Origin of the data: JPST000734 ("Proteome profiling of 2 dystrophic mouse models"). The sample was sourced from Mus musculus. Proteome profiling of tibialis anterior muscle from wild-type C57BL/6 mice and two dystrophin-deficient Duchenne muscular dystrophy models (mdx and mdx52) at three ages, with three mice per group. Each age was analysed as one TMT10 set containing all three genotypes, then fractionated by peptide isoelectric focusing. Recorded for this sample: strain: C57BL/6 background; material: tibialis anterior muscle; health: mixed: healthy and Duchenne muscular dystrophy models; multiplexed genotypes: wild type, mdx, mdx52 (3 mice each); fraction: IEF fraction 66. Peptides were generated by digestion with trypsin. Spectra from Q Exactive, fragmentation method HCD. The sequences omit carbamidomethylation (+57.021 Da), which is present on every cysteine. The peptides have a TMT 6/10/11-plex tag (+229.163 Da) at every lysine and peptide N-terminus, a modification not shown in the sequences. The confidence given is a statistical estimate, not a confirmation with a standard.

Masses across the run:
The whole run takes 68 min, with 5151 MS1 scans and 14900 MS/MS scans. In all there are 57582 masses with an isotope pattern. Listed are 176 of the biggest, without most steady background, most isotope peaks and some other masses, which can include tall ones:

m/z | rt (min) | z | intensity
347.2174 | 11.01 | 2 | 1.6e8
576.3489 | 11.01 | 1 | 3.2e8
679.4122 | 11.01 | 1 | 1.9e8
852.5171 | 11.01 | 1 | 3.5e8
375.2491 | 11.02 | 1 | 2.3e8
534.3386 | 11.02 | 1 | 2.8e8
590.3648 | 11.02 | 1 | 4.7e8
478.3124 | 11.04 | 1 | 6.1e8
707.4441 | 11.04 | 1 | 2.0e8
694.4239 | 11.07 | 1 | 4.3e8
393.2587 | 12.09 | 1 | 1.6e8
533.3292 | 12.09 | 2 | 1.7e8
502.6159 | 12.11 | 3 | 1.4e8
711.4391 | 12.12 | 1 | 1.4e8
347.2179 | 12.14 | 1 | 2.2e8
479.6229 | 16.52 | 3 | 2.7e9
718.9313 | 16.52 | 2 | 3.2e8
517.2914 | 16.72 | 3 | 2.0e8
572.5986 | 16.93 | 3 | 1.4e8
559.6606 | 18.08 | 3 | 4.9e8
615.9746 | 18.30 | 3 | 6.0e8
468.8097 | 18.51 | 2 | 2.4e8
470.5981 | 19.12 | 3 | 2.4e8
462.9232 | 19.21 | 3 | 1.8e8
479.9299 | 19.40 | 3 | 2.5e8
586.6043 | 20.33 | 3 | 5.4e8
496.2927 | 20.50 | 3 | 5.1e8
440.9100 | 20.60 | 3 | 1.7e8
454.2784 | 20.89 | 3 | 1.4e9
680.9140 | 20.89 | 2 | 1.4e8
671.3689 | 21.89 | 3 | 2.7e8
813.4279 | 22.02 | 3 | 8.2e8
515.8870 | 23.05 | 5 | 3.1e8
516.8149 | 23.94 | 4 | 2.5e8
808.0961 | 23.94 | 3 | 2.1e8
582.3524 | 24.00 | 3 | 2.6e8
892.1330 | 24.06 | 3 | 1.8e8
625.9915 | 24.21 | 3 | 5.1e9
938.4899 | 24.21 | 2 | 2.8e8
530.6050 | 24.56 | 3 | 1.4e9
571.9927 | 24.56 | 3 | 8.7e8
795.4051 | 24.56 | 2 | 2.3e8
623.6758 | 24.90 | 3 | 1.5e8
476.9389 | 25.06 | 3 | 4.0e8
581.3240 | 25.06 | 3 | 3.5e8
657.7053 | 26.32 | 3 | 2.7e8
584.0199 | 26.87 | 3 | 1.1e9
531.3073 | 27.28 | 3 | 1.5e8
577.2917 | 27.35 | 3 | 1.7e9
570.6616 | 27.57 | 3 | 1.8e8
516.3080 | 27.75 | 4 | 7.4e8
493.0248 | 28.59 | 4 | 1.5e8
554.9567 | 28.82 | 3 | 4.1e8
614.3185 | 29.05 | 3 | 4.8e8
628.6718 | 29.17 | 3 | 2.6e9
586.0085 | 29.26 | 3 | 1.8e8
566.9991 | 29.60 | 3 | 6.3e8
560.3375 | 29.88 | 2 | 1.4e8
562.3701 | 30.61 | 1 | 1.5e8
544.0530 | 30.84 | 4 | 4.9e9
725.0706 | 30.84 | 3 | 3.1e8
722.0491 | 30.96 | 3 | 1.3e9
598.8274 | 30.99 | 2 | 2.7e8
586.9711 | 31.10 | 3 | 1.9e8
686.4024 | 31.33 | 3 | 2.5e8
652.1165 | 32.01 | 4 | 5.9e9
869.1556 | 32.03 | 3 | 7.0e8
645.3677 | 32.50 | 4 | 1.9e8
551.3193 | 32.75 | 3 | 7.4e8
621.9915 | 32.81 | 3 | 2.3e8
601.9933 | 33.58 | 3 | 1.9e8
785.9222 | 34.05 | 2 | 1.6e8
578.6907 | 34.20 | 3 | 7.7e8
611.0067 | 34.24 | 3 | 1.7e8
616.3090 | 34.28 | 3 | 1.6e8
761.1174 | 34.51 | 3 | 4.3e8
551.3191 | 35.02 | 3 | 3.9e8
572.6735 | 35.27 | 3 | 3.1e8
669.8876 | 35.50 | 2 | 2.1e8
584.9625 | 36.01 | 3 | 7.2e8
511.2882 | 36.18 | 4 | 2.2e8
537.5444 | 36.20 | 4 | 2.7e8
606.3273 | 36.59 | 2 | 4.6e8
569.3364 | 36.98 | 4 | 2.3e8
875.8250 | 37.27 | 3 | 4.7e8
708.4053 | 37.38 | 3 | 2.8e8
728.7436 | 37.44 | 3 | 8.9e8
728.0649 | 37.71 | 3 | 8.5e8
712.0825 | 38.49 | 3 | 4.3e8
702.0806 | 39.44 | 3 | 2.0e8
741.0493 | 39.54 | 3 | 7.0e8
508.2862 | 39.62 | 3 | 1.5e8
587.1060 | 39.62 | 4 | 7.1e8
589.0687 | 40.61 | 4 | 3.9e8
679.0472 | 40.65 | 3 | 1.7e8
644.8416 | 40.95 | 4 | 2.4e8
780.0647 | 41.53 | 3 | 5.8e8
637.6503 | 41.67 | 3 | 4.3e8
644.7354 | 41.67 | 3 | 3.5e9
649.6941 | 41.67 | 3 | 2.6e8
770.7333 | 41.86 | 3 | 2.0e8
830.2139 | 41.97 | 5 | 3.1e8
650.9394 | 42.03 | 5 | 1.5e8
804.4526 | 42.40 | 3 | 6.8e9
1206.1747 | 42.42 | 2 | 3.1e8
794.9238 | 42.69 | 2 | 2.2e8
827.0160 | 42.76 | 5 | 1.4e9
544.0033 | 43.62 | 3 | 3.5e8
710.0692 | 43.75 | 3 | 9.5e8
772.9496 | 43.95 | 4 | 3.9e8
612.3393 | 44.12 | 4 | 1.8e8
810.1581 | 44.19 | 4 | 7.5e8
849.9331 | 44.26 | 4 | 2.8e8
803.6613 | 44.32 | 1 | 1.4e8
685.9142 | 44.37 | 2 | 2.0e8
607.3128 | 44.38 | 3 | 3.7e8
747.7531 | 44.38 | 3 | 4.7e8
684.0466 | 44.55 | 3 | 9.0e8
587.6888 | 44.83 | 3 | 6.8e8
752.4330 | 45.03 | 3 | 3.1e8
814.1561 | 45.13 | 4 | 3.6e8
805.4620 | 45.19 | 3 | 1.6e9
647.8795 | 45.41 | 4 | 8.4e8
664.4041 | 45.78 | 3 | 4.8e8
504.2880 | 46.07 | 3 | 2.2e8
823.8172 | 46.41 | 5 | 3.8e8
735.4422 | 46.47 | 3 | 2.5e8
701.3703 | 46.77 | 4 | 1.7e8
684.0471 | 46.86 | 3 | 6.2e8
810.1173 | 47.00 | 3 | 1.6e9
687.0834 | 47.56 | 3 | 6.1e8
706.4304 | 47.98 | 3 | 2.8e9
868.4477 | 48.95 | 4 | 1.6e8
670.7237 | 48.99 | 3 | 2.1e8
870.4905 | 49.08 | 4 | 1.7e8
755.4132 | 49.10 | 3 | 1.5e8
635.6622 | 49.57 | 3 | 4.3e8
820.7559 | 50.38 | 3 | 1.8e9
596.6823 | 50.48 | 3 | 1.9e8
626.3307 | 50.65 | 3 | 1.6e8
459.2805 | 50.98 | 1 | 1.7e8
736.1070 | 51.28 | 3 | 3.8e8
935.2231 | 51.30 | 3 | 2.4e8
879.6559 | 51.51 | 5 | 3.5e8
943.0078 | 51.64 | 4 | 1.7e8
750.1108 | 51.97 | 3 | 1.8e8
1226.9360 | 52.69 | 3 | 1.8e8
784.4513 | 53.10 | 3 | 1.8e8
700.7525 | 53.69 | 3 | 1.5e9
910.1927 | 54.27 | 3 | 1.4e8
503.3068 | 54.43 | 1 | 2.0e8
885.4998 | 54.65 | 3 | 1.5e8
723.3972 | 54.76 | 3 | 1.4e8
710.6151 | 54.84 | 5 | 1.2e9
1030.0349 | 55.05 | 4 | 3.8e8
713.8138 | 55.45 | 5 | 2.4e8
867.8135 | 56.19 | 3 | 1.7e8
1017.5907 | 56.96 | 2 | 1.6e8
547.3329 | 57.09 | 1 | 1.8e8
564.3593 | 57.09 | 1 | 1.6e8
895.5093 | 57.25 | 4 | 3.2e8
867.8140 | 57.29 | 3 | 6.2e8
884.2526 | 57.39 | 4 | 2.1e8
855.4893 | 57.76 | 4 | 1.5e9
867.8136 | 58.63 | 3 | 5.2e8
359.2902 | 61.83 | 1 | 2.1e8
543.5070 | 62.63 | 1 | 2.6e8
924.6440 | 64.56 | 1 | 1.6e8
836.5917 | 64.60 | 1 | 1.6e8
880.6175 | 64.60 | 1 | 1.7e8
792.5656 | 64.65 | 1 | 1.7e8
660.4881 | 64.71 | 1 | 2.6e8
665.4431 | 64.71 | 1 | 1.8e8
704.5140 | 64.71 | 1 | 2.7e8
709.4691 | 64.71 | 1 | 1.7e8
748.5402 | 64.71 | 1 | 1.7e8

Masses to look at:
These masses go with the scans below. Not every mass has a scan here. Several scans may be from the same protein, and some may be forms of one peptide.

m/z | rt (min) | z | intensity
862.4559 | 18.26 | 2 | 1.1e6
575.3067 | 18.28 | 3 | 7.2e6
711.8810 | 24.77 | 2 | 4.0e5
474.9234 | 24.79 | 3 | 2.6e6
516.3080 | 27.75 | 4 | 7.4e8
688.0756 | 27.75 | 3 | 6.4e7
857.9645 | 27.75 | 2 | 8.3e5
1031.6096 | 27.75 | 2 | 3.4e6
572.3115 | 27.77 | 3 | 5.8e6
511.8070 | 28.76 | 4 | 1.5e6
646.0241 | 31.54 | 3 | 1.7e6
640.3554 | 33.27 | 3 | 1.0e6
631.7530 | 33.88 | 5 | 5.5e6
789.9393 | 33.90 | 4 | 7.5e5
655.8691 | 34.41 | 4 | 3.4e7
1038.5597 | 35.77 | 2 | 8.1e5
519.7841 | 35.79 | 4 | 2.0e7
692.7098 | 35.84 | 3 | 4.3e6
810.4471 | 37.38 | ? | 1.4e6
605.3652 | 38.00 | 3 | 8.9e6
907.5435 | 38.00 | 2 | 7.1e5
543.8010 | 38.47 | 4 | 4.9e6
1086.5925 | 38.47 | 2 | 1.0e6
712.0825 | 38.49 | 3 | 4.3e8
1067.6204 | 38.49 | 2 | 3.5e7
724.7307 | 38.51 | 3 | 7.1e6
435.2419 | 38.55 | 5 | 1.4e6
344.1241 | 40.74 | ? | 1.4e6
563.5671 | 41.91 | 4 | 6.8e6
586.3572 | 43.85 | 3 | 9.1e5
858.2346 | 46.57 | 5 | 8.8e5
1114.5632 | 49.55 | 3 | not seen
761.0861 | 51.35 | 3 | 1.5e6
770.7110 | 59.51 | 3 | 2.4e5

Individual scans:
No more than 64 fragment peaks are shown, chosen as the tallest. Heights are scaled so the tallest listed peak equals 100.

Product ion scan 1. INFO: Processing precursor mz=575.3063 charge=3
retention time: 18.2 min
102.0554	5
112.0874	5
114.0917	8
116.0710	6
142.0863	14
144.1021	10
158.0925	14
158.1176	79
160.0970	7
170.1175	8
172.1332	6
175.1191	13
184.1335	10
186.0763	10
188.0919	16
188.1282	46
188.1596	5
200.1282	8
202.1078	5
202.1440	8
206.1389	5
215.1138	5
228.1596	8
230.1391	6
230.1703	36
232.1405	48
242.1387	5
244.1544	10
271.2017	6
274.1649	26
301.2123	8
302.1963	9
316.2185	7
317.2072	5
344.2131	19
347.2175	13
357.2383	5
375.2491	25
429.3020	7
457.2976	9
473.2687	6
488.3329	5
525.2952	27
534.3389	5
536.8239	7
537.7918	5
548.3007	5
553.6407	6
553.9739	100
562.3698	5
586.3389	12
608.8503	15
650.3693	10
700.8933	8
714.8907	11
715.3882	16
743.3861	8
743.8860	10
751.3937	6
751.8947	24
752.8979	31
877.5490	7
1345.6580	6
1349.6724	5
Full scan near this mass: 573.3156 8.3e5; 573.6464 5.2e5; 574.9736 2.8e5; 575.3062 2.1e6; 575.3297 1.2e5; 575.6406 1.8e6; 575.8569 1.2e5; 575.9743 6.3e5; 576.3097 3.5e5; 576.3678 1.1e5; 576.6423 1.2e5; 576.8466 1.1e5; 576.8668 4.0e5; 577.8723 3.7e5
Suggested sequence: NIEEKSGM[+15.9949]EGR
Chance of being right: 0.99
Source protein: Troponin I, fast skeletal muscle (Tnni2, P13412)
Ion assignments: 553.9739 is parent-CH4SO^3+, 232.1405 is y2, 230.1703 is cleaved tag, 344.2131 is b1, 715.3882 is b4, 608.8503 is b7^2+, 158.0925 is y1-NH3, 175.1191 is y1, 586.3389 is b3, 457.2976 is b2, 536.8239 is b5^2+, 316.2185 is a1, 429.3020 is a2, 215.1138 is y2-NH3, 112.0874 is R-NH3 immonium, 102.0554 is E immonium

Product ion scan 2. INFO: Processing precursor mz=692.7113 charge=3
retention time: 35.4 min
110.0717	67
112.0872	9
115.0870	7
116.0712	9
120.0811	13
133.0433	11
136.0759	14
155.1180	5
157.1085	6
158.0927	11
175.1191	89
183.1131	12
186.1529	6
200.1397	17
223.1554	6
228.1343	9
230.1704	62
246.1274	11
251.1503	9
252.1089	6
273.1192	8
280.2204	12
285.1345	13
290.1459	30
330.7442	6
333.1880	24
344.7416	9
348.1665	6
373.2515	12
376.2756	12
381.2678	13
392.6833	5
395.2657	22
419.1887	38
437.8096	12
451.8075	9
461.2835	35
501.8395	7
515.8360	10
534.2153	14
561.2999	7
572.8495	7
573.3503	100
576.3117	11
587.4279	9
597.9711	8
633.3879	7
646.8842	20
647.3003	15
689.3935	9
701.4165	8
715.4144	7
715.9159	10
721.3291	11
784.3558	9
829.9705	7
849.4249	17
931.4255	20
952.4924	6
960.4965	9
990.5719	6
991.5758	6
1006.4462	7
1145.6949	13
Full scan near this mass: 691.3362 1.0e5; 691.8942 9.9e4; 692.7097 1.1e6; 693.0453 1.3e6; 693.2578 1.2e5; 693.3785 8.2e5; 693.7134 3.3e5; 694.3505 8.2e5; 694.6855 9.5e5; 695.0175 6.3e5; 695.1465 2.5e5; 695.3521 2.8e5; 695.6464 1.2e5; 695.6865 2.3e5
Suggested sequence: KTTLQDFHLDEDR
Chance of being right: 0.99
Source protein: Pigment epithelium-derived factor (Serpinf1, P97298)
Ion assignments: 573.3503 is b6^2+, 175.1191 is y1, 110.0717 is H immonium, 230.1704 is cleaved tag, 419.1887 is y3, 290.1459 is y2, 395.2657 is b3^2+, 931.4255 is y7, 646.8842 is b7^2+, 647.3003 is y5, 534.2153 is y4, 285.1345 is int. FH, 1145.6949 is b6, 120.0811 is F immonium, 158.0927 is y1-NH3, 515.8360 is b5^2+, 715.9159 is b8^2+ M+1, 784.3558 is y6, 112.0872 is R-NH3 immonium, 344.7416 is b2^2+, 451.8075 is b4^2+, 251.1503 is int. HL, 587.4279 is b1, 273.1192 is y2-NH3, 715.4144 is b8^2+, 223.1554 is int. HL-CO, 157.1085 is y1-H2O, 392.6833 is y6^2+

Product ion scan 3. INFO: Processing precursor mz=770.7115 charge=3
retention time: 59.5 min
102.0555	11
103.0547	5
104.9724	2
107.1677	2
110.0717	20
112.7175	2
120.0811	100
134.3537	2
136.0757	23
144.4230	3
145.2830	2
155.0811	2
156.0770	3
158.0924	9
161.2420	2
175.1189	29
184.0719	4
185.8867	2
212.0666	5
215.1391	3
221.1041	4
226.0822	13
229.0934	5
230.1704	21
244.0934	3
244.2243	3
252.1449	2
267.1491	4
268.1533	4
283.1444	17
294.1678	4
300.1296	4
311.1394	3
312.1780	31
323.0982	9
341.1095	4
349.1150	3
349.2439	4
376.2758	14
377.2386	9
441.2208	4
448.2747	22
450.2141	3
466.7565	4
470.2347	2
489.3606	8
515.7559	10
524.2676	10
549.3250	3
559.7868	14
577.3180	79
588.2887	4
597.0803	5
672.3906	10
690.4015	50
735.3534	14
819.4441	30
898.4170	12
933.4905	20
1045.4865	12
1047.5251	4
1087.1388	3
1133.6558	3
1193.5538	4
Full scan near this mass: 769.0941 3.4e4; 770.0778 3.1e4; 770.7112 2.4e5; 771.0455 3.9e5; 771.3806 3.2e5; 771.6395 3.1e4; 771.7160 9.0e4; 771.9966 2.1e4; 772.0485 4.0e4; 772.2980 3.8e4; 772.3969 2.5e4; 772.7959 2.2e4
Suggested sequence: FAELENNAFFYFFEHR
Chance of being right: 0.99
Source protein: Cholinesterase (Bche, Q03311)
Ion assignments: 120.0811 is F immonium, 577.3180 is b3, 690.4015 is b4, 312.1780 is y2, 819.4441 is b5, 175.1189 is y1, 136.0757 is Y immonium, 448.2747 is b2, 230.1704 is cleaved tag, 933.4905 is b6, 110.0717 is H immonium, 283.1444 is int. FY-CO, 735.3534 is y5, 226.0822 is int. EN-H2O, 1045.4865 is y7, 898.4170 is y6, 102.0555 is E immonium, 672.3906 is b4-H2O, 377.2386 is b1, 158.0924 is y1-NH3, 229.0934 is int. NN, 588.2887 is y4, 441.2208 is y3, 300.1296 is int. NNA, 1047.5251 is b7, 349.2439 is a1, 294.1678 is y2-H2O, 549.3250 is a3, 244.0934 is int. EN, 311.1394 is int. FY

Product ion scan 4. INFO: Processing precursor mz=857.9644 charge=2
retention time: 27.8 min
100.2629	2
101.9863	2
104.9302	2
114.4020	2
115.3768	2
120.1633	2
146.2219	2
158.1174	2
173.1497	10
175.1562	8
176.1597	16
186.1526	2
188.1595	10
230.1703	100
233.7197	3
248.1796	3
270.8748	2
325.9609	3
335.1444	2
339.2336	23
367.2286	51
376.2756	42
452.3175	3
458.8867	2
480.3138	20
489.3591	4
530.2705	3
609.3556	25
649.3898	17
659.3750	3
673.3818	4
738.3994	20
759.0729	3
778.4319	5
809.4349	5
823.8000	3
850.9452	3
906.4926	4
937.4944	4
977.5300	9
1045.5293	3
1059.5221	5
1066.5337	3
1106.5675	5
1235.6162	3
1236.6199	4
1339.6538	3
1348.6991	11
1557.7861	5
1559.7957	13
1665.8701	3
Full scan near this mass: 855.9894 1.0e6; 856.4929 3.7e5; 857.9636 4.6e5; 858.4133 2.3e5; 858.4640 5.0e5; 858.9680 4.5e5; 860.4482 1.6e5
Suggested sequence: HLEEAQECLK
Chance of being right: 0.99
Source protein: Centromere/kinetochore protein zw10 homolog (Zw10, O54692)
Ion assignments: 230.1703 is cleaved tag, 367.2286 is b1, 376.2756 is y1, 609.3556 is b3, 339.2336 is a1, 480.3138 is b2, 738.3994 is b4, 649.3898 is y3, 1348.6991 is y9, 977.5300 is y6, 809.4349 is b5, 1106.5675 is y7, 778.4319 is y4, 489.3591 is y2, 1236.6199 is y8 M+1, 937.4944 is b6, 906.4926 is y5, 1235.6162 is y8, 1339.6538 is b9, 452.3175 is a2, 1066.5337 is b7

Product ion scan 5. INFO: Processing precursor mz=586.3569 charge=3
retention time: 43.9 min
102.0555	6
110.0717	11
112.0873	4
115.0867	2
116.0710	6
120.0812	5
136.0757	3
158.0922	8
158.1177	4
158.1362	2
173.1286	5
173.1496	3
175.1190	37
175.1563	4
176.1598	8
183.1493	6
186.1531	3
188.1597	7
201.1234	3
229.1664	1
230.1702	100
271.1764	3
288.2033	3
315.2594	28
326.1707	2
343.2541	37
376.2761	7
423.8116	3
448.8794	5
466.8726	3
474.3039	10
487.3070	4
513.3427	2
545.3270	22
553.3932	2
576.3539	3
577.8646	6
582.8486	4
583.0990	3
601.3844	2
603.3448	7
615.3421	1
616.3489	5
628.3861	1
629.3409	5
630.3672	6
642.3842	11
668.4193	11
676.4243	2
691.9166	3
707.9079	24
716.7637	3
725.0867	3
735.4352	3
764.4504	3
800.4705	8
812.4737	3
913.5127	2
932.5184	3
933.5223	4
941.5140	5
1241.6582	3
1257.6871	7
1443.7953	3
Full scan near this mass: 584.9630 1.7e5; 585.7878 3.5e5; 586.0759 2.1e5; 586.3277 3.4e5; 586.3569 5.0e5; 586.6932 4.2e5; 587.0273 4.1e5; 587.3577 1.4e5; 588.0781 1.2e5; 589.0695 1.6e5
Suggested sequence: LPIDKEEVSLR
Chance of being right: 0.99
Source protein: Structural maintenance of chromosomes protein 3 (Smc3, Q9CW03)
Ion assignments: 230.1702 is cleaved tag, 343.2541 is b1, 175.1190 is y1, 315.2594 is a1, 707.9079 is y10^2+, 545.3270 is y7^2+, 642.3842 is b7^2+, 668.4193 is b4, 474.3039 is y4, 158.0922 is y1-NH3, 603.3448 is y5, 577.8646 is b6^2+, 102.0555 is E immonium, 173.1286 is int. SL-CO, 616.3489 is int. KEE, 941.5140 is int. PIDKEE, 487.3070 is int. KE, 112.0873 is R-NH3 immonium, 288.2033 is y2, 812.4737 is int. PIDKE, 735.4352 is b9^2+, 201.1234 is int. SL, 271.1764 is y2-NH3, 691.9166 is b8^2+, 513.3427 is b5^2+, 326.1707 is int. PID, 553.3932 is b3

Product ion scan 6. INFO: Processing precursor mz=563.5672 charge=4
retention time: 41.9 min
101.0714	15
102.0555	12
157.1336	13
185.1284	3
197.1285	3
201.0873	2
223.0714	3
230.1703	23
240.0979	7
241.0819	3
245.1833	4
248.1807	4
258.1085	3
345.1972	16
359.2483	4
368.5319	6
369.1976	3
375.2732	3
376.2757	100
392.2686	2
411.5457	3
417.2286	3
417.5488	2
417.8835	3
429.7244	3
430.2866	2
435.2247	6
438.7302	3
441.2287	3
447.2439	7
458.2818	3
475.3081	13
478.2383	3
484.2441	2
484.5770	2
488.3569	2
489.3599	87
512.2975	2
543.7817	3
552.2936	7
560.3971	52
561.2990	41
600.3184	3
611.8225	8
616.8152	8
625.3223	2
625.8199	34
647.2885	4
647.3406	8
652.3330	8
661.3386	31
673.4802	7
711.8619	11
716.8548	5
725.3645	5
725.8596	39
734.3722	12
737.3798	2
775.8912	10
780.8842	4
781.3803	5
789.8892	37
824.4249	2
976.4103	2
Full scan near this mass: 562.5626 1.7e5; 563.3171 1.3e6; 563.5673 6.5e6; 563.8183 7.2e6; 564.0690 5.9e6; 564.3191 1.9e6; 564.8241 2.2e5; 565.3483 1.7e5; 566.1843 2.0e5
Suggested sequence: unknown

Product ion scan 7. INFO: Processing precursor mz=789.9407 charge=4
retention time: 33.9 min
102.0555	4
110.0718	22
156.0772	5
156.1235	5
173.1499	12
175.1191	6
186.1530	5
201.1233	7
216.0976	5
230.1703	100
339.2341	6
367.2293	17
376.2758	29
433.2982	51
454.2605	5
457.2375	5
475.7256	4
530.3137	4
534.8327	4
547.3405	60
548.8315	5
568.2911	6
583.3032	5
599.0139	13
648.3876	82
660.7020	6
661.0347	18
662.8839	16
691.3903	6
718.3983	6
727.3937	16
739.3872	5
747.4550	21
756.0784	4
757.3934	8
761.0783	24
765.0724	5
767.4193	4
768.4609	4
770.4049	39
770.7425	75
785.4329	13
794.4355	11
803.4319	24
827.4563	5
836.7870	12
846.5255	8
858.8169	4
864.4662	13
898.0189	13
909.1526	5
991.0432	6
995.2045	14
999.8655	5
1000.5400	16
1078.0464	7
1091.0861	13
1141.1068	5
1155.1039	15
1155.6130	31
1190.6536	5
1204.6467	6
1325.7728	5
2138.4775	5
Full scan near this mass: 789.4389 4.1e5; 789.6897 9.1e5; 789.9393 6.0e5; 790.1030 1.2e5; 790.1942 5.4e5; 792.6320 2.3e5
Suggested sequence: HSEGVKVEVVRDGEAEEVVTNGK picked at isotope +2
Chance of being right: 0.99
Source protein: Protein-arginine deiminase type-2 (Padi2, Q08642)
Ion assignments: 230.1703 is cleaved tag, 648.3876 is y4, 770.7425 is b17^3+ M+1, 547.3405 is y3, 433.2982 is y2, 770.4049 is b17^3+, 1155.6130 is b17^2+ M+1, 376.2758 is y1, 803.4319 is b18^3+, 110.0718 is H immonium, 747.4550 is y5, 661.0347 is b14^3+ M+1, 367.2293 is b1, 662.8839 is b8^2+, 727.3937 is b16^3+, 1155.1039 is b17^2+, 846.5255 is y6, 201.1233 is int. VT, 660.7020 is b14^3+, 1204.6467 is b18^2+, 339.2341 is a1, 583.3032 is b3, 216.0976 is int. TN, 739.3872 is b5, 454.2605 is b2, 548.8315 is b6^2+, 530.3137 is y3-NH3, 102.0555 is E immonium

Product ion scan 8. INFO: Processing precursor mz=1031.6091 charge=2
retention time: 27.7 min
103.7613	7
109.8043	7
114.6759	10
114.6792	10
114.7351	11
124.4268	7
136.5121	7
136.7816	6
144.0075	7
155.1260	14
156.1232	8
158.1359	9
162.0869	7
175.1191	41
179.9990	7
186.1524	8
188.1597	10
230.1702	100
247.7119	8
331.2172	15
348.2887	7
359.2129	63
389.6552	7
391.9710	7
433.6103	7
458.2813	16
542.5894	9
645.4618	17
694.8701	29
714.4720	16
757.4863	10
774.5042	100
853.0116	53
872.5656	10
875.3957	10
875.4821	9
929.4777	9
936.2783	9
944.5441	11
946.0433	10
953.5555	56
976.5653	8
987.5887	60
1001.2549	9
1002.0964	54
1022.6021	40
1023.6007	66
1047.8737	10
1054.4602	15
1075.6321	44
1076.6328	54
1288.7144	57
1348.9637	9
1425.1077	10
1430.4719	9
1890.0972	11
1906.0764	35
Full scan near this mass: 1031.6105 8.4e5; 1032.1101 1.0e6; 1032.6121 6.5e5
Suggested sequence: EVGKDVSDEKLR
Chance of being right: 0.99
Source protein: Citrate synthase, mitochondrial (Cs, Q9CZU6)
Ion assignments: 230.1702 is cleaved tag, 774.5042 is y4, 359.2129 is b1, 987.5887 is b5, 1288.7144 is b8, 1076.6328 is y7 M+1, 1075.6321 is y7, 175.1191 is y1, 1022.6021 is parent-H2O^2+, 645.4618 is y3, 458.2813 is b2, 331.2172 is a1, 872.5656 is b4, 976.5653 is y6

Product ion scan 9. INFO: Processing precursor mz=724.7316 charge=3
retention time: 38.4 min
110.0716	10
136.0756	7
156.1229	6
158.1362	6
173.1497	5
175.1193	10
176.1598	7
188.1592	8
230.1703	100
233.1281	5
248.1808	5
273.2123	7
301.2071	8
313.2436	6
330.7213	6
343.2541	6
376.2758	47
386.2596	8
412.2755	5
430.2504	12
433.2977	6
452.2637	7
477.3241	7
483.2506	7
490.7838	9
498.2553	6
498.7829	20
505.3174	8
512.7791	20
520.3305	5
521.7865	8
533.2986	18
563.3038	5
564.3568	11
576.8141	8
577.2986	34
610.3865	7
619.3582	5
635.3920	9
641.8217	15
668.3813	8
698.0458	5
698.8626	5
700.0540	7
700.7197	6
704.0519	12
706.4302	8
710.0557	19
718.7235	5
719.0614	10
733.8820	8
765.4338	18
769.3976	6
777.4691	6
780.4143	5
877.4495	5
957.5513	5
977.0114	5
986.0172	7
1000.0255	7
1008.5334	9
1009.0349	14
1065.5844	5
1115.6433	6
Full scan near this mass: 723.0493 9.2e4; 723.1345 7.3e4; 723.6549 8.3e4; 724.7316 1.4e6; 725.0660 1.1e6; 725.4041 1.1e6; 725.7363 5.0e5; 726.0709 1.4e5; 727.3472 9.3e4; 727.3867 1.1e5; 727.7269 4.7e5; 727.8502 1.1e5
Suggested sequence: AEQAKEEIAAASTK, carrying a calcium ion in place of two protons (+37.947 Da) at an undetermined site
Chance of being right: 0.90
Source protein: Triadin (Trdn, E9Q9K5)
Ion assignments: 230.1703 is cleaved tag, 376.2758 is y1, 577.2986 is b6^2+, 641.8217 is b7^2+, 430.2504 is b2, 564.3568 is y3, 719.0614 is parent-NH3^3+, 635.3920 is y4, 733.8820 is b9^2+, 706.4302 is y5, 301.2071 is b1, 273.2123 is a1, 477.3241 is y2, 769.3976 is b10^2+, 777.4691 is y6, 718.7235 is parent-H2O^3+

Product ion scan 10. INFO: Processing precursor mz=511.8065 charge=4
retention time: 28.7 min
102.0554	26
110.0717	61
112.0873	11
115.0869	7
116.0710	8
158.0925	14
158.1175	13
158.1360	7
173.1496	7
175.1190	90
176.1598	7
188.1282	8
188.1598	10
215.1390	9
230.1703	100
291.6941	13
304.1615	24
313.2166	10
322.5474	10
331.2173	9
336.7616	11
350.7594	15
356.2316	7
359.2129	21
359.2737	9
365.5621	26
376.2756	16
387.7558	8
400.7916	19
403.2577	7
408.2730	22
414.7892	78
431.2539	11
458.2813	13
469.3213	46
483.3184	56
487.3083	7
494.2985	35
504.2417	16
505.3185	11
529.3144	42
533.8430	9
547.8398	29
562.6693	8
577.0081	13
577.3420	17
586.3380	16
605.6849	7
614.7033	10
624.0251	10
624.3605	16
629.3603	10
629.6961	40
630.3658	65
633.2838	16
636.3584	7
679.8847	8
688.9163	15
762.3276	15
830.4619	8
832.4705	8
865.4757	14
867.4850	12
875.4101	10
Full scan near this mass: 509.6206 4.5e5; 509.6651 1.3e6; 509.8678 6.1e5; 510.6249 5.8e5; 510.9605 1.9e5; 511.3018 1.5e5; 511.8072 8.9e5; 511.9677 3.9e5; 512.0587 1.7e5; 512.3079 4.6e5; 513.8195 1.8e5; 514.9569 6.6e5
Compared with scan 8, the neutral mass is about 18.01 Da lighter. Shared peaks include scan 8's b1, b2 and y1.
Suggested sequence: EVGKDVSD[-18.0106]EKLR
Chance of being right: 0.60
Close rivals: EVGKDVS[-18.0106]DEKLR (0.25)
Source protein: Citrate synthase, mitochondrial (Cs, Q9CZU6)
Ion assignments (top candidate): 230.1703 is cleaved tag, 175.1190 is y1, 529.3144 is y7^2+, 494.2985 is b5^2+, 102.0554 is E immonium, 359.2129 is b1, 586.3380 is b10^3+, 158.0925 is y1-NH3, 458.2813 is b2, 112.0873 is R-NH3 immonium, 331.2173 is a1, 562.6693 is y11^3+, 387.7558 is y4^2+, 487.3083 is a3

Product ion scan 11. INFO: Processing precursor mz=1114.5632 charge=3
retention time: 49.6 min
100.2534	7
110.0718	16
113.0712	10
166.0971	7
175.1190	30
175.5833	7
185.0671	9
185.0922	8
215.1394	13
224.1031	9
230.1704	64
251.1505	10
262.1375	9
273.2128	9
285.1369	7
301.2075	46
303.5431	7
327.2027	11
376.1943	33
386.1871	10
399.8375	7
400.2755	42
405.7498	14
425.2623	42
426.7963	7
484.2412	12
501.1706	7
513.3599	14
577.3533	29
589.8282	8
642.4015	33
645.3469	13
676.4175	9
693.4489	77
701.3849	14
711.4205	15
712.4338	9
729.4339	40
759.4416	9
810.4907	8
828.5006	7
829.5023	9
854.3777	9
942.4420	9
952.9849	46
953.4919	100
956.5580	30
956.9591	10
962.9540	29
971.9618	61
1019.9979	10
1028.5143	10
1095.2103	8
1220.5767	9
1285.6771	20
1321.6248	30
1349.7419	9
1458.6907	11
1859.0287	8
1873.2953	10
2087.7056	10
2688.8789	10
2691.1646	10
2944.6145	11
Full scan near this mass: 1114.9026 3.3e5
Suggested sequence: AVLESVQVDDPSGLEIHTTSNCLHFVSR picked at isotope +2
Chance of being right: 0.90
Source protein: Connector enhancer of kinase suppressor of Ras 1 (Cnksr1, A2A9K7)
Ion assignments: 230.1704 is cleaved tag, 301.2075 is b1, 400.2755 is b2, 729.4339 is b5, 642.4015 is b4, 175.1190 is y1, 1321.6248 is y11, 956.5580 is b7, 1285.6771 is b10, 110.0718 is H immonium, 711.4205 is b5-H2O, 513.3599 is b3, 645.3469 is y5, 484.2412 is int. PSGLE, 1458.6907 is y12, 327.2027 is int. VQV, 829.5023 is b6 M+1, 1220.5767 is y10, 273.2128 is a1, 810.4907 is b6-H2O, 828.5006 is b6

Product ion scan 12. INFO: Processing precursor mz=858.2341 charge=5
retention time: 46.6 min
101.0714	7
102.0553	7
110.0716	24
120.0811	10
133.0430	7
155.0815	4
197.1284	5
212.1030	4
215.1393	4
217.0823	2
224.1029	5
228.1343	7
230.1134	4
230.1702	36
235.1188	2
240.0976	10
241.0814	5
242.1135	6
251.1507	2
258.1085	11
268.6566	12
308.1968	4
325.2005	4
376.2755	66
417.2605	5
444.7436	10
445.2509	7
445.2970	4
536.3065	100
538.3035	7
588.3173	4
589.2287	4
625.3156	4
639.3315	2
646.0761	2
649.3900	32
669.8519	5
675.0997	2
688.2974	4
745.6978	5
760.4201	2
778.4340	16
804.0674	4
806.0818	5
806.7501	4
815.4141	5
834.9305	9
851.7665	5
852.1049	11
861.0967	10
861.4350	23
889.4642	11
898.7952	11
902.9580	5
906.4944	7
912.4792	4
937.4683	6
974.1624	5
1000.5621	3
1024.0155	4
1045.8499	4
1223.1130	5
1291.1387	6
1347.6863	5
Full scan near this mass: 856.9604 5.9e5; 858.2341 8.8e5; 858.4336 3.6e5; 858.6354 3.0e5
Suggested sequence: RESEKENYLSEHCP[+15.9949]PLHIPGSMSEVQELCK
Chance of being right: 0.10
Close rivals: RESEKENYLSEHCPP[+15.9949]LHIPGSMSEVQELCK (0.10); RESEKENYLSEH[+15.9949]CPPLHIPGSMSEVQELCK (0.05); RESEKENYLSEHCPPLH[+15.9949]IPGSMSEVQELCK (0.05)
Source protein: Troponin I, fast skeletal muscle (Tnni2, P13412), if the peptide is right
Ion assignments (top candidate): 536.3065 is y2, 376.2755 is y1, 230.1702 is cleaved tag, 649.3900 is y3, 110.0716 is H immonium, 861.4350 is b17^3+ M+1, 778.4340 is y4, 268.6566 is y2^2+, 258.1085 is int. QE, 889.4642 is y5-NH3, 898.7952 is b18^3+, 861.0967 is b17^3+, 240.0976 is int. QE-H2O, 444.7436 is y5-H2O^2+, 133.0430 is C(cam) immonium, 906.4944 is y5, 228.1343 is int. VQ, 102.0553 is E immonium, 101.0714 is Q immonium, 1291.1387 is b17^2+, 242.1135 is int. PGS, 815.4141 is b16^3+, 1347.6863 is b18^2+, 224.1029 is int. PGS-H2O, 589.2287 is int. PGSMSE, 155.0815 is int. PG, 230.1134 is int. QE-CO, 325.2005 is y3^2+, 912.4792 is b11^2+, 217.0823 is int. ES, 760.4201 is y4-H2O, 251.1507 is int. LH

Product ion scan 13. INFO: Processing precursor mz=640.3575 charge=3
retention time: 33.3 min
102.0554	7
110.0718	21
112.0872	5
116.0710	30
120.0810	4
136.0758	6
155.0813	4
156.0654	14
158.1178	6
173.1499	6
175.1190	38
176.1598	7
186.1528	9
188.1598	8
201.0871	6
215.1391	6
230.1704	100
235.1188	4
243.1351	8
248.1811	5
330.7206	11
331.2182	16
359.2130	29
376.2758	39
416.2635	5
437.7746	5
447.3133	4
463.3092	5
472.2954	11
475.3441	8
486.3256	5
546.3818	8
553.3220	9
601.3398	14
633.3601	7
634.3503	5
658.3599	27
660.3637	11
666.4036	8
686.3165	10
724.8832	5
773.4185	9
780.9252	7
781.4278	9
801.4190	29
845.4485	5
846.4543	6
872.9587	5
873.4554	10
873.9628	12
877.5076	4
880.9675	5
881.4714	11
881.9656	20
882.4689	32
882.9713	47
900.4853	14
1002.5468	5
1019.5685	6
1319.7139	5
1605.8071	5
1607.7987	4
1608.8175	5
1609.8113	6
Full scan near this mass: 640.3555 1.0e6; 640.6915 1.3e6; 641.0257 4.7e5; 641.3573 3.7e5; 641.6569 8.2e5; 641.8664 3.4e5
Suggested sequence: ELEGE[+14.0157]VE[+14.0157]SEQKR
Chance of being right: 0.45
Close rivals: ELEGE[+14.0157]VESE[+14.0157]QKR (0.45)
Source protein: Myosin-2 (Myh2, G3UW82)
Ion assignments (top candidate): 230.1704 is cleaved tag, 175.1190 is y1, 882.4689 is b6-H2O, 359.2130 is b1, 801.4190 is b5, 658.3599 is b4, 331.2182 is a1, 900.4853 is b6, 601.3398 is b3, 472.2954 is b2, 330.7206 is y3^2+, 781.4278 is y11^2+ M+1, 773.4185 is a5, 780.9252 is y11^2+, 102.0554 is E immonium, 1019.5685 is y6, 1002.5468 is y6-NH3, 634.3503 is parent-H2O^3+, 112.0872 is R-NH3 immonium

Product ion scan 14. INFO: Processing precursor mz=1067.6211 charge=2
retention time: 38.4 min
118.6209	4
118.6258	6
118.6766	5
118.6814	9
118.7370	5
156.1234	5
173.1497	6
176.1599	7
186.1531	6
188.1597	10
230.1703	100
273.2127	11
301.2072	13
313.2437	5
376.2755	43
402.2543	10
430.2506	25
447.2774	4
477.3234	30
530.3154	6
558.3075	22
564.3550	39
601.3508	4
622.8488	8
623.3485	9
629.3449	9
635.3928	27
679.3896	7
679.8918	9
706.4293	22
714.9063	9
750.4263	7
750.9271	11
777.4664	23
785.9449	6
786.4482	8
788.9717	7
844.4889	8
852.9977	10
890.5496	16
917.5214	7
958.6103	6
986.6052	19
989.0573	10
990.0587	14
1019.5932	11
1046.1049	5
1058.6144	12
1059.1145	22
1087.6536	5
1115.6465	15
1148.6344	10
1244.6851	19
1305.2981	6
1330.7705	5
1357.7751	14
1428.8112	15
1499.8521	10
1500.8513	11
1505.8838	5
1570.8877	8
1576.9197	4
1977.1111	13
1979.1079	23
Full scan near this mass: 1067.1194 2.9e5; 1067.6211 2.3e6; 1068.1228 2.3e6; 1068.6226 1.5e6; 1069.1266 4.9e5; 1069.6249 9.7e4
Against scan 9, this peptide measures about 37.95 Da lighter. Shared peaks include scan 9's b1, b2, y1, y2, y3, y4, y5 and y6. Shifted by that mass, divided by the ion's charge: scan 9's b7^2+ to 622.8488, b9^2+ to 714.9063, b10^2+ to 750.4263.
Suggested sequence: AEQAKEEIAAASTK
Chance of being right: 0.99
Source protein: Triadin (Trdn, E9Q9K5)
Ion assignments: 230.1703 is cleaved tag, 376.2755 is y1, 564.3550 is y3, 477.3234 is y2, 635.3928 is y4, 430.2506 is b2, 777.4664 is y6, 558.3075 is b3, 706.4293 is y5, 1059.1145 is parent-NH3^2+, 986.6052 is b5, 1244.6851 is b7, 890.5496 is y7, 1428.8112 is b9, 1115.6465 is b6, 1357.7751 is b8, 301.2072 is b1, 1058.6144 is parent-H2O^2+, 273.2127 is a1, 1019.5932 is y8, 1500.8513 is b10 M+1, 750.9271 is b10^2+ M+1, 852.9977 is y12^2+, 1148.6344 is y9, 402.2543 is a2, 1499.8521 is b10, 679.8918 is b8^2+ M+1, 623.3485 is b7^2+ M+1, 629.3449 is b4, 714.9063 is b9^2+, 844.4889 is y12-NH3^2+, 1570.8877 is b11, 786.4482 is b11^2+ M+1, 622.8488 is b7^2+, 917.5214 is y13^2+, 679.3896 is b8^2+, 750.4263 is b10^2+, 788.9717 is y11^2+, 958.6103 is a5, 785.9449 is b11^2+, 530.3154 is a3, 1087.6536 is a6, 1505.8838 is y10, 601.3508 is a4, 1576.9197 is y11

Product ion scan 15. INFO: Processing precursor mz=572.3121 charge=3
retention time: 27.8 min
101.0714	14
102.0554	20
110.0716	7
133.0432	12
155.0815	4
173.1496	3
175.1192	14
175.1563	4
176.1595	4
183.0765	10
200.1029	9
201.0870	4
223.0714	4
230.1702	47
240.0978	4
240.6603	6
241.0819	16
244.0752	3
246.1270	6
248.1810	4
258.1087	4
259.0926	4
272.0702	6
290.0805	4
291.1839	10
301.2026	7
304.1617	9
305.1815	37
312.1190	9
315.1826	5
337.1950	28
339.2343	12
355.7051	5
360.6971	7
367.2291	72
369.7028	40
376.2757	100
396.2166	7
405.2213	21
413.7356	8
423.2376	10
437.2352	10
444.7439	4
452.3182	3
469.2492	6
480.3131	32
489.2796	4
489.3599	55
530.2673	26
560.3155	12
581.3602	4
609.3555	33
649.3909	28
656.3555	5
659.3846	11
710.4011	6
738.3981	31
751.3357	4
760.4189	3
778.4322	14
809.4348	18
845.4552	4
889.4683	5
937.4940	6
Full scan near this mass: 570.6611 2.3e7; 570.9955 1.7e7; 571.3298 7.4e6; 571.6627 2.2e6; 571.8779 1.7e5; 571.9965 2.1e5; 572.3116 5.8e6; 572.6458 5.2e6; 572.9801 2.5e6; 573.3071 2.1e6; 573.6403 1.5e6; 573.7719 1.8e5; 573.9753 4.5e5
Same neutral mass as scan 4, in a different charge state and at about the same time. Shared peaks include scan 4's b3, b4, b5, b6, y1, y2, y3 and y4.
Suggested sequence: HLEEAQECLK
Chance of being right: 0.99
Source protein: Centromere/kinetochore protein zw10 homolog (Zw10, O54692)
Ion assignments: 376.2757 is y1, 367.2291 is b1, 489.3599 is y2, 230.1702 is cleaved tag, 369.7028 is b4^2+, 305.1815 is b3^2+, 609.3555 is b3, 480.3131 is b2, 738.3981 is b4, 649.3909 is y3, 405.2213 is b5^2+, 102.0554 is E immonium, 809.4348 is b5, 241.0819 is int. EE-H2O, 778.4322 is y4, 101.0714 is Q immonium, 133.0432 is C(cam) immonium, 339.2343 is a1, 183.0765 is int. EA-H2O, 200.1029 is int. AQ, 396.2166 is b5-H2O^2+, 110.0716 is H immonium, 360.6971 is b4-H2O^2+, 710.4011 is a4, 937.4940 is b6, 240.6603 is b2^2+, 469.2492 is b6^2+, 272.0702 is int. EC-H2O, 889.4683 is y5-NH3, 240.0978 is int. QE-H2O, 201.0870 is int. EA, 290.0805 is int. EC, 258.1087 is int. QE, 444.7439 is y5-H2O^2+, 581.3602 is a3, 259.0926 is int. EE, 760.4189 is y4-H2O, 452.3182 is a2

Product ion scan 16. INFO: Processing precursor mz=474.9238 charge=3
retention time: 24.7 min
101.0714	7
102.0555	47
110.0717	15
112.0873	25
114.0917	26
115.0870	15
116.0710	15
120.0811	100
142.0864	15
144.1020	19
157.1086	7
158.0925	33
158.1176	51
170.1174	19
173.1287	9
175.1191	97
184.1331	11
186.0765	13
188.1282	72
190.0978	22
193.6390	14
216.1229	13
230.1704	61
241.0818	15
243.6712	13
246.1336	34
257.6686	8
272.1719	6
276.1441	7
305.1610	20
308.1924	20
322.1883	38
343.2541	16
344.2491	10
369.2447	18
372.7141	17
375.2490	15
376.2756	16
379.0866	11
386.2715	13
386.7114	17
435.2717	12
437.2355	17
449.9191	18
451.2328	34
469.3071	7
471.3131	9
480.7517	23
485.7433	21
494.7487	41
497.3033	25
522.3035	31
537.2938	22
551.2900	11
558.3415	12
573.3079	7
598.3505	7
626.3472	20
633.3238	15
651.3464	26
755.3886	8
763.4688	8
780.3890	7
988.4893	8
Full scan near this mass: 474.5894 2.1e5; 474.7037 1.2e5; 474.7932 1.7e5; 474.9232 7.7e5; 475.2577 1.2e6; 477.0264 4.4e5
Suggested sequence: RQEEESLFR
Chance of being right: 0.99
Source protein: Kinesin-like protein KIF16B (Kif16b, B1AVY7)
Ion assignments: 120.0811 is F immonium, 175.1191 is y1, 230.1704 is cleaved tag, 102.0555 is E immonium, 494.7487 is b6^2+, 322.1883 is y2, 451.2328 is b5^2+, 158.0925 is y1-NH3, 522.3035 is y4, 651.3464 is y5, 112.0873 is R-NH3 immonium, 497.3033 is b2-NH3, 485.7433 is b6-H2O^2+, 305.1610 is y2-NH3, 626.3472 is b3-NH3, 386.7114 is b4^2+, 193.6390 is b1^2+, 386.2715 is b1, 435.2717 is y3, 551.2900 is b7^2+, 755.3886 is b4-NH3, 988.4893 is b6, 257.6686 is b2^2+, 157.1086 is y1-H2O, 780.3890 is y6, 101.0714 is Q immonium

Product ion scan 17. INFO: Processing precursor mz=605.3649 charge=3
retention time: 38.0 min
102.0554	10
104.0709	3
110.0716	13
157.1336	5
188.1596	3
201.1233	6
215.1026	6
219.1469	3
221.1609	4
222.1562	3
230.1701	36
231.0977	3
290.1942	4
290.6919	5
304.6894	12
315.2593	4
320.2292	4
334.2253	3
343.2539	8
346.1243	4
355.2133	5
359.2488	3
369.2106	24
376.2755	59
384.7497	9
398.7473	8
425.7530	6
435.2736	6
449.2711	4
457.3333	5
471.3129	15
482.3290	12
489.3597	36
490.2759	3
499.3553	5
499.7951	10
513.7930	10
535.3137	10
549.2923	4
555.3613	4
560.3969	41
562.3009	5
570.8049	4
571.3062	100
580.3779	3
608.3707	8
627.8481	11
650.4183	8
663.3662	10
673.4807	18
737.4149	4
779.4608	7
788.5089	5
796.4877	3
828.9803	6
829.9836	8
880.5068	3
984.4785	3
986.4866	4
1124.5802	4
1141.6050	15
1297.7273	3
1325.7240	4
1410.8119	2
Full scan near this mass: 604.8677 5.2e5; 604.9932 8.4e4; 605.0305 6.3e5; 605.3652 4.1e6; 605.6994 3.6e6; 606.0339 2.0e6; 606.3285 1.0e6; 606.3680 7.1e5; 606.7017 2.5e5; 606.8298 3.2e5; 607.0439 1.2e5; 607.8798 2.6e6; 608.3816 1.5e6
Suggested sequence: LRPAETEDIAIK
Chance of being right: 0.99
Source protein: ATP-binding cassette sub-family C member 9 (Abcc9, P70170)
Ion assignments: 571.3062 is b8^2+, 376.2755 is y1, 560.3969 is y3, 489.3597 is y2, 230.1701 is cleaved tag, 673.4807 is y4, 1141.6050 is b8, 482.3290 is b2-NH3, 627.8481 is b9^2+, 663.3662 is b10^2+, 513.7930 is b7^2+, 102.0554 is E immonium, 398.7473 is b5^2+, 343.2539 is b1, 650.4183 is b4-NH3, 779.4608 is b5-NH3, 788.5089 is y5, 499.3553 is b2, 562.3009 is b8-H2O^2+, 1124.5802 is b8-NH3, 1325.7240 is b10, 290.1942 is b3-NH3^2+, 346.1243 is int. TED, 315.2593 is a1, 449.2711 is b6^2+, 880.5068 is b6-NH3, 796.4877 is b5, 334.2253 is b4^2+, 231.0977 is int. ET, 1297.7273 is y10-H2O, 359.2488 is y1-NH3

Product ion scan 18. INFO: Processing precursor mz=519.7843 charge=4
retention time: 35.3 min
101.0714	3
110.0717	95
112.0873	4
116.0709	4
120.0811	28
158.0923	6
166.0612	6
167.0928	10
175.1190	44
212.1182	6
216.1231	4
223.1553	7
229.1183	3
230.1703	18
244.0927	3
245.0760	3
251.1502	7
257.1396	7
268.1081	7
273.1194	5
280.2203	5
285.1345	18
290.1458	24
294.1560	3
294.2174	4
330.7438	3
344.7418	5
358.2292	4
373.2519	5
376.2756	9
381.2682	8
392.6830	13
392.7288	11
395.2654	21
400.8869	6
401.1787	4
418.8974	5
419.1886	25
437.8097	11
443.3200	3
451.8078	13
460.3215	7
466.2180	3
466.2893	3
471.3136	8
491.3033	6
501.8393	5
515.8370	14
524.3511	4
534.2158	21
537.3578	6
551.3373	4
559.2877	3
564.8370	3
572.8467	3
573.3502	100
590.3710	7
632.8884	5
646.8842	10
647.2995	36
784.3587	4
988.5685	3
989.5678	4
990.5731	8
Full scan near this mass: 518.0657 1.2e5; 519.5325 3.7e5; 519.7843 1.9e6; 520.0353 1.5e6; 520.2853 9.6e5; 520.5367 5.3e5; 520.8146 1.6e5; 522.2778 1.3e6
The same neutral mass as scan 2, at another charge and at about the same time. Shared peaks include scan 2's b7^2+, y1, y2, y3, y4, y5, y6 and y6^2+.
Suggested sequence: KTTLQDFHLDEDR
Chance of being right: 0.99
Source protein: Pigment epithelium-derived factor (Serpinf1, P97298)
Ion assignments: 573.3502 is b6^2+, 110.0717 is H immonium, 175.1190 is y1, 647.2995 is y5, 120.0811 is F immonium, 419.1886 is y3, 290.1458 is y2, 534.2158 is y4, 395.2654 is b3^2+, 285.1345 is int. FH, 230.1703 is cleaved tag, 515.8370 is b5^2+, 451.8078 is b4^2+, 392.6830 is y6^2+, 646.8842 is b7^2+, 251.1502 is int. HL, 223.1553 is int. HL-CO, 257.1396 is int. FH-CO, 158.0923 is y1-NH3, 344.7418 is b2^2+, 273.1194 is y2-NH3, 784.3587 is y6, 112.0873 is R-NH3 immonium, 294.2174 is b1^2+, 401.1787 is y3-H2O, 101.0714 is Q immonium, 564.8370 is b6-NH3^2+, 466.2180 is y7^2+, 229.1183 is int. LD, 245.0760 is int. DE, 244.0927 is int. QD

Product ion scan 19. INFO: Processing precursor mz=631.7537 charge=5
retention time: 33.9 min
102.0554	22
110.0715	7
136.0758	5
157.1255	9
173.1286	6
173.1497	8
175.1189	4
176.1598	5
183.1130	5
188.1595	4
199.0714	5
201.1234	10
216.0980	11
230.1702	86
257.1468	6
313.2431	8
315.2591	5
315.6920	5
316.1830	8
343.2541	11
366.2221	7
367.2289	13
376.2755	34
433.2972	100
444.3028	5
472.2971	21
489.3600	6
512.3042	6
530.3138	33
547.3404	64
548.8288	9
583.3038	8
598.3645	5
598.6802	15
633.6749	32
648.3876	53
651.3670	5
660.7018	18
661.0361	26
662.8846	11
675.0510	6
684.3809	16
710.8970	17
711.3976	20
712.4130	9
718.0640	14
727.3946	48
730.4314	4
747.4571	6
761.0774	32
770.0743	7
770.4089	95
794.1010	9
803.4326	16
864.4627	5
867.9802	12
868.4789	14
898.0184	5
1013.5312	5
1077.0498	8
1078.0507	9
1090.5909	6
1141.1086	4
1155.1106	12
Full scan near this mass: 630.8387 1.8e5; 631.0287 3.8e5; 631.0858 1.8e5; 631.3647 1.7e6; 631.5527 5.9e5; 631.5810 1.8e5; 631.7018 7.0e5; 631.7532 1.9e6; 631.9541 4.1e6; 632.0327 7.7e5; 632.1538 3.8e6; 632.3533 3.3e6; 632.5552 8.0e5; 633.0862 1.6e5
Suggested sequence: HSEGVKVEVVRDGEAEEVVTNGK
Chance of being right: 0.99
Source protein: Protein-arginine deiminase type-2 (Padi2, Q08642)
Ion assignments: 433.2972 is y2, 770.4089 is b17^3+, 230.1702 is cleaved tag, 547.3404 is y3, 648.3876 is y4, 727.3946 is b16^3+, 376.2755 is y1, 530.3138 is y3-NH3, 661.0361 is b14^3+ M+1, 102.0554 is E immonium, 660.7018 is b14^3+, 803.4326 is b18^3+, 684.3809 is b15^3+, 598.6802 is b12^3+, 367.2289 is b1, 1155.1106 is b17^2+, 216.0980 is int. TN, 662.8846 is b8^2+, 201.1234 is int. VT, 548.8288 is b6^2+, 712.4130 is b9^2+, 583.3038 is b3, 316.1830 is y4-NH3^2+, 366.2221 is b6^3+, 110.0715 is H immonium, 747.4571 is y5, 1090.5909 is b16^2+, 173.1286 is int. VT-CO, 183.1130 is int. VT-H2O, 598.3645 is b7^2+, 315.6920 is y4-H2O^2+, 730.4314 is y5-NH3

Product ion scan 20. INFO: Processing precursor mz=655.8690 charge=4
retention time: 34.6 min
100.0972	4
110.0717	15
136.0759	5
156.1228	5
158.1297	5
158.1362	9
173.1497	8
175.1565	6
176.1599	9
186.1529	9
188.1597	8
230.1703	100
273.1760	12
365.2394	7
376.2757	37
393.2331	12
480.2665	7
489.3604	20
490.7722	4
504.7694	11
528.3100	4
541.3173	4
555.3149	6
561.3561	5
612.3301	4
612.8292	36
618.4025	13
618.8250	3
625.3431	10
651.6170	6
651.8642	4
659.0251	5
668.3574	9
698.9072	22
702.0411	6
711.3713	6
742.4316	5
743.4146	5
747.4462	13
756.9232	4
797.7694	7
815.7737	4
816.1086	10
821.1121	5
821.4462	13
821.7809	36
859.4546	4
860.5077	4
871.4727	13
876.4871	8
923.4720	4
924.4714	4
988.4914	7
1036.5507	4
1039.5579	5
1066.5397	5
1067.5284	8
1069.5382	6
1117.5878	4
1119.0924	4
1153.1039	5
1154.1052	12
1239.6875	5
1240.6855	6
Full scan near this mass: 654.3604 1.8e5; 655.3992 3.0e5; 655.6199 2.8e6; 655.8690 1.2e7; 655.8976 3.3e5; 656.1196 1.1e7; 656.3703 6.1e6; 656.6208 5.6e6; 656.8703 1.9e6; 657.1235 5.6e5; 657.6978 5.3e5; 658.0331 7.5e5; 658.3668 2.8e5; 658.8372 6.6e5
Suggested sequence: YSE[+14.0157]KEDKYEEEIK
Chance of being right: 0.45
Close rivals: YSEKE[+14.0157]DKYEEEIK (0.45)
Source protein: Tropomyosin alpha-4 chain (Tpm4, Q6IRU2)
Ion assignments (top candidate): 230.1703 is cleaved tag, 376.2757 is y1, 612.8292 is b6^2+, 698.9072 is y7^2+, 489.3604 is y2, 747.4462 is y4, 618.4025 is y3, 393.2331 is b1, 625.3431 is b9^3+, 668.3574 is b10^3+, 876.4871 is y5, 365.2394 is a1, 480.2665 is b2, 651.6170 is parent-NH3^4+, 555.3149 is b5^2+, 711.3713 is b11^3+, 743.4146 is y12^3+, 136.0759 is Y immonium, 1039.5579 is y6, 859.4546 is y5-NH3, 651.8642 is parent-NH3^4+ M+1

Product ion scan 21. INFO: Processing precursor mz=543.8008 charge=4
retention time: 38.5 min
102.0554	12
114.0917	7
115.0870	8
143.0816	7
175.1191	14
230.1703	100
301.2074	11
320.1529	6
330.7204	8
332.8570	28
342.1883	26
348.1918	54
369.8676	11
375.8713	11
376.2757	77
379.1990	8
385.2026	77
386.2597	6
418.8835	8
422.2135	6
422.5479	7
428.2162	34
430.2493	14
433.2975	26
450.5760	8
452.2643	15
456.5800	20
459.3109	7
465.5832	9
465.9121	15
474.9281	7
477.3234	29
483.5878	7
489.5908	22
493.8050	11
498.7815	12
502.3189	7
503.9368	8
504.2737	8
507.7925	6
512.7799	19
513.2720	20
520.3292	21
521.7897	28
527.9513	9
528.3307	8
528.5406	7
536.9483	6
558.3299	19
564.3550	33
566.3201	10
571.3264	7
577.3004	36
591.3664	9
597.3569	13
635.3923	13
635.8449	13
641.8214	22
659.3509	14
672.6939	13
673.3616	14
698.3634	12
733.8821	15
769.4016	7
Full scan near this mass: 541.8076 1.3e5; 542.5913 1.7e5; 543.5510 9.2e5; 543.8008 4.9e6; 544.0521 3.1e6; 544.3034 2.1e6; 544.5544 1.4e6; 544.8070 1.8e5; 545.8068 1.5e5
The same neutral mass as scan 9, at another charge and at about the same time. A modification may sit on another residue here, which would move the fragments between the two sites. The peaks in common include that scan's b6^2+, b7^2+, b9^2+, b10^2+, y1, y2, y3 and y4.
Suggested sequence: AEQAKEEIAAASTK with a calcium ion in place of two protons (+37.947 Da) (unlocalised)
Chance of being right: 0.90
Source protein: Triadin (Trdn, E9Q9K5)
Ion assignments: 230.1703 is cleaved tag, 376.2757 is y1, 577.3004 is b6^2+, 564.3550 is y3, 477.3234 is y2, 641.8214 is b7^2+, 512.7799 is b5^2+, 733.8821 is b9^2+, 635.3923 is y4, 698.3634 is b8^2+, 102.0554 is E immonium, 301.2074 is b1, 459.3109 is y2-H2O, 769.4016 is b10^2+

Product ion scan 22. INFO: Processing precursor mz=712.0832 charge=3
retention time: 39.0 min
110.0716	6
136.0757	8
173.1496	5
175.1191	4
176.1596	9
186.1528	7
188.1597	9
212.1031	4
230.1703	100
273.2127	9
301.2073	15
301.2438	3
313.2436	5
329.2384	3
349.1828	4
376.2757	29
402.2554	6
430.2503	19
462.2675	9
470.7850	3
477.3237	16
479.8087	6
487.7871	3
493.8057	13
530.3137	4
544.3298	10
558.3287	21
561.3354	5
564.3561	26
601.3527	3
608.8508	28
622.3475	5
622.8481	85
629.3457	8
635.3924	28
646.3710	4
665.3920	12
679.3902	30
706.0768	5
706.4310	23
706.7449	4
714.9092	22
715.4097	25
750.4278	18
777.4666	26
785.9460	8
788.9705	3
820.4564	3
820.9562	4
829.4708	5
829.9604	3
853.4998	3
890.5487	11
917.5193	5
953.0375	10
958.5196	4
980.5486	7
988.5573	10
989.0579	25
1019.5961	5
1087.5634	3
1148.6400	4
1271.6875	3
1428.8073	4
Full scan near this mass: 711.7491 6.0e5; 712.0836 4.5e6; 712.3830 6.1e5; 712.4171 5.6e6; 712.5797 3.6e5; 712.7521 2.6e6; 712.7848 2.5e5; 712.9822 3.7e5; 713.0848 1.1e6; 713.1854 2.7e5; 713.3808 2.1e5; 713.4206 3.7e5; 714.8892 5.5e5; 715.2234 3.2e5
The same neutral mass as scan 14, in a different charge state. The peaks in common include that scan's y4, y5, y6, y7, y8, y9, y11^2+ and y13^2+.
Suggested sequence: AEQAKEEIAAASTK
Chance of being right: 0.99
Source protein: Triadin (Trdn, E9Q9K5)
Ion assignments: 230.1703 is cleaved tag, 622.8481 is b7^2+, 679.3902 is b8^2+, 376.2757 is y1, 635.3924 is y4, 777.4666 is y6, 564.3561 is y3, 715.4097 is b9^2+ M+1, 706.4310 is y5, 714.9092 is b9^2+, 558.3287 is b6^2+, 430.2503 is b2, 750.4278 is b10^2+, 477.3237 is y2, 301.2073 is b1, 493.8057 is b5^2+, 890.5487 is y7, 273.2127 is a1, 629.3457 is b4, 785.9460 is b11^2+, 402.2554 is a2, 1019.5961 is y8, 706.0768 is parent-H2O^3+, 917.5193 is y13^2+, 1148.6400 is y9, 530.3137 is a3, 820.9562 is b12-NH3^2+, 1428.8073 is b9, 601.3527 is a4, 788.9705 is y11^2+, 820.4564 is b12-H2O^2+

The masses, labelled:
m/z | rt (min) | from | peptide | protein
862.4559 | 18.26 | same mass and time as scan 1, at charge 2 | NIEEKSGM[+15.9949]EGR | Tnni2
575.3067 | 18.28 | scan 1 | NIEEKSGM[+15.9949]EGR | Tnni2
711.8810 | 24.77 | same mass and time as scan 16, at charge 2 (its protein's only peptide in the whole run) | RQEEESLFR | Kif16b (rests on one peptide)
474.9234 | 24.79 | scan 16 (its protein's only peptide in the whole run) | RQEEESLFR | Kif16b (rests on one peptide)
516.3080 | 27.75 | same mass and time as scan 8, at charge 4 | EVGKDVSDEKLR | Cs
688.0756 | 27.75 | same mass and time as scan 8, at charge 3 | EVGKDVSDEKLR | Cs
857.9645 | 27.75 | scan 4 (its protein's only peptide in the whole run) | HLEEAQECLK | Zw10 (rests on one peptide)
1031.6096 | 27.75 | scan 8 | EVGKDVSDEKLR | Cs
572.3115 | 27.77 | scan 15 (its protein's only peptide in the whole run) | HLEEAQECLK | Zw10 (rests on one peptide)
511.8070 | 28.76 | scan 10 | EVGKDVSD[-18.0106]EKLR (site uncertain) | Cs
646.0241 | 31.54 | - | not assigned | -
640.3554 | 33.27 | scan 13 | ELEGE[+14.0157]VE[+14.0157]SEQKR (site uncertain) | Myh2
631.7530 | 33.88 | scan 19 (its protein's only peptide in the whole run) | HSEGVKVEVVRDGEAEEVVTNGK | Padi2 (rests on one peptide)
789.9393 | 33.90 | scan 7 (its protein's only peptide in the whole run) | HSEGVKVEVVRDGEAEEVVTNGK picked at isotope +2 | Padi2 (rests on one peptide)
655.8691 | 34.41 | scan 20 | YSE[+14.0157]KEDKYEEEIK (site uncertain) | Tpm4
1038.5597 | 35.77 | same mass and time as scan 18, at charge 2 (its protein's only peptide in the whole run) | KTTLQDFHLDEDR | Serpinf1 (rests on one peptide)
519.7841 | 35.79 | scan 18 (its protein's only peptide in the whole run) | KTTLQDFHLDEDR | Serpinf1 (rests on one peptide)
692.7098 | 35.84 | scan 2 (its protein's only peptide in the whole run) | KTTLQDFHLDEDR | Serpinf1 (rests on one peptide)
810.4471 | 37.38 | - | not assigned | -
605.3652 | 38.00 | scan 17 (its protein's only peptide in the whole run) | LRPAETEDIAIK | Abcc9 (rests on one peptide)
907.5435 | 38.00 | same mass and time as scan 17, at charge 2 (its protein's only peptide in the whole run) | LRPAETEDIAIK | Abcc9 (rests on one peptide)
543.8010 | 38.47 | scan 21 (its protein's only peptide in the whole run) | AEQAKEEIAAASTK and a calcium ion in place of two protons (+37.947 Da), position not fixed by the fragments | Trdn (rests on one peptide)
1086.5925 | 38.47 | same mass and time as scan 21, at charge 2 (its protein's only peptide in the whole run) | AEQAKEEIAAASTK + a calcium ion in place of two protons (+37.947 Da) (site open) | Trdn (rests on one peptide)
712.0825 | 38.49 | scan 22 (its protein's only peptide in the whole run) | AEQAKEEIAAASTK | Trdn (rests on one peptide)
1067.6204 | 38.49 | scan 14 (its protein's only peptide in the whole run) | AEQAKEEIAAASTK | Trdn (rests on one peptide)
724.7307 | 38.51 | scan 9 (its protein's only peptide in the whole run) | AEQAKEEIAAASTK with a calcium ion in place of two protons (+37.947 Da); the site is not settled | Trdn (rests on one peptide)
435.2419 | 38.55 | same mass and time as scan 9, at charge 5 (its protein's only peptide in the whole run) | AEQAKEEIAAASTK, carrying a calcium ion in place of two protons (+37.947 Da) at an undetermined site | Trdn (rests on one peptide)
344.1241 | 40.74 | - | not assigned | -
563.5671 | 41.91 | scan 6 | not assigned | -
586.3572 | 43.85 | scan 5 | LPIDKEEVSLR | Smc3
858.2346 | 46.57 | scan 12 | RESEKENYLSEHCP[+15.9949]PLHIPGSMSEVQELCK (only a guess) | Tnni2, if the peptide is right
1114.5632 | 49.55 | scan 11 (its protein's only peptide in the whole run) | AVLESVQVDDPSGLEIHTTSNCLHFVSR picked at isotope +2 | Cnksr1 (rests on one peptide)
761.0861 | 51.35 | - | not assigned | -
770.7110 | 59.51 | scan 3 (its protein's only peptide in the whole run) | FAELENNAFFYFFEHR | Bche (rests on one peptide)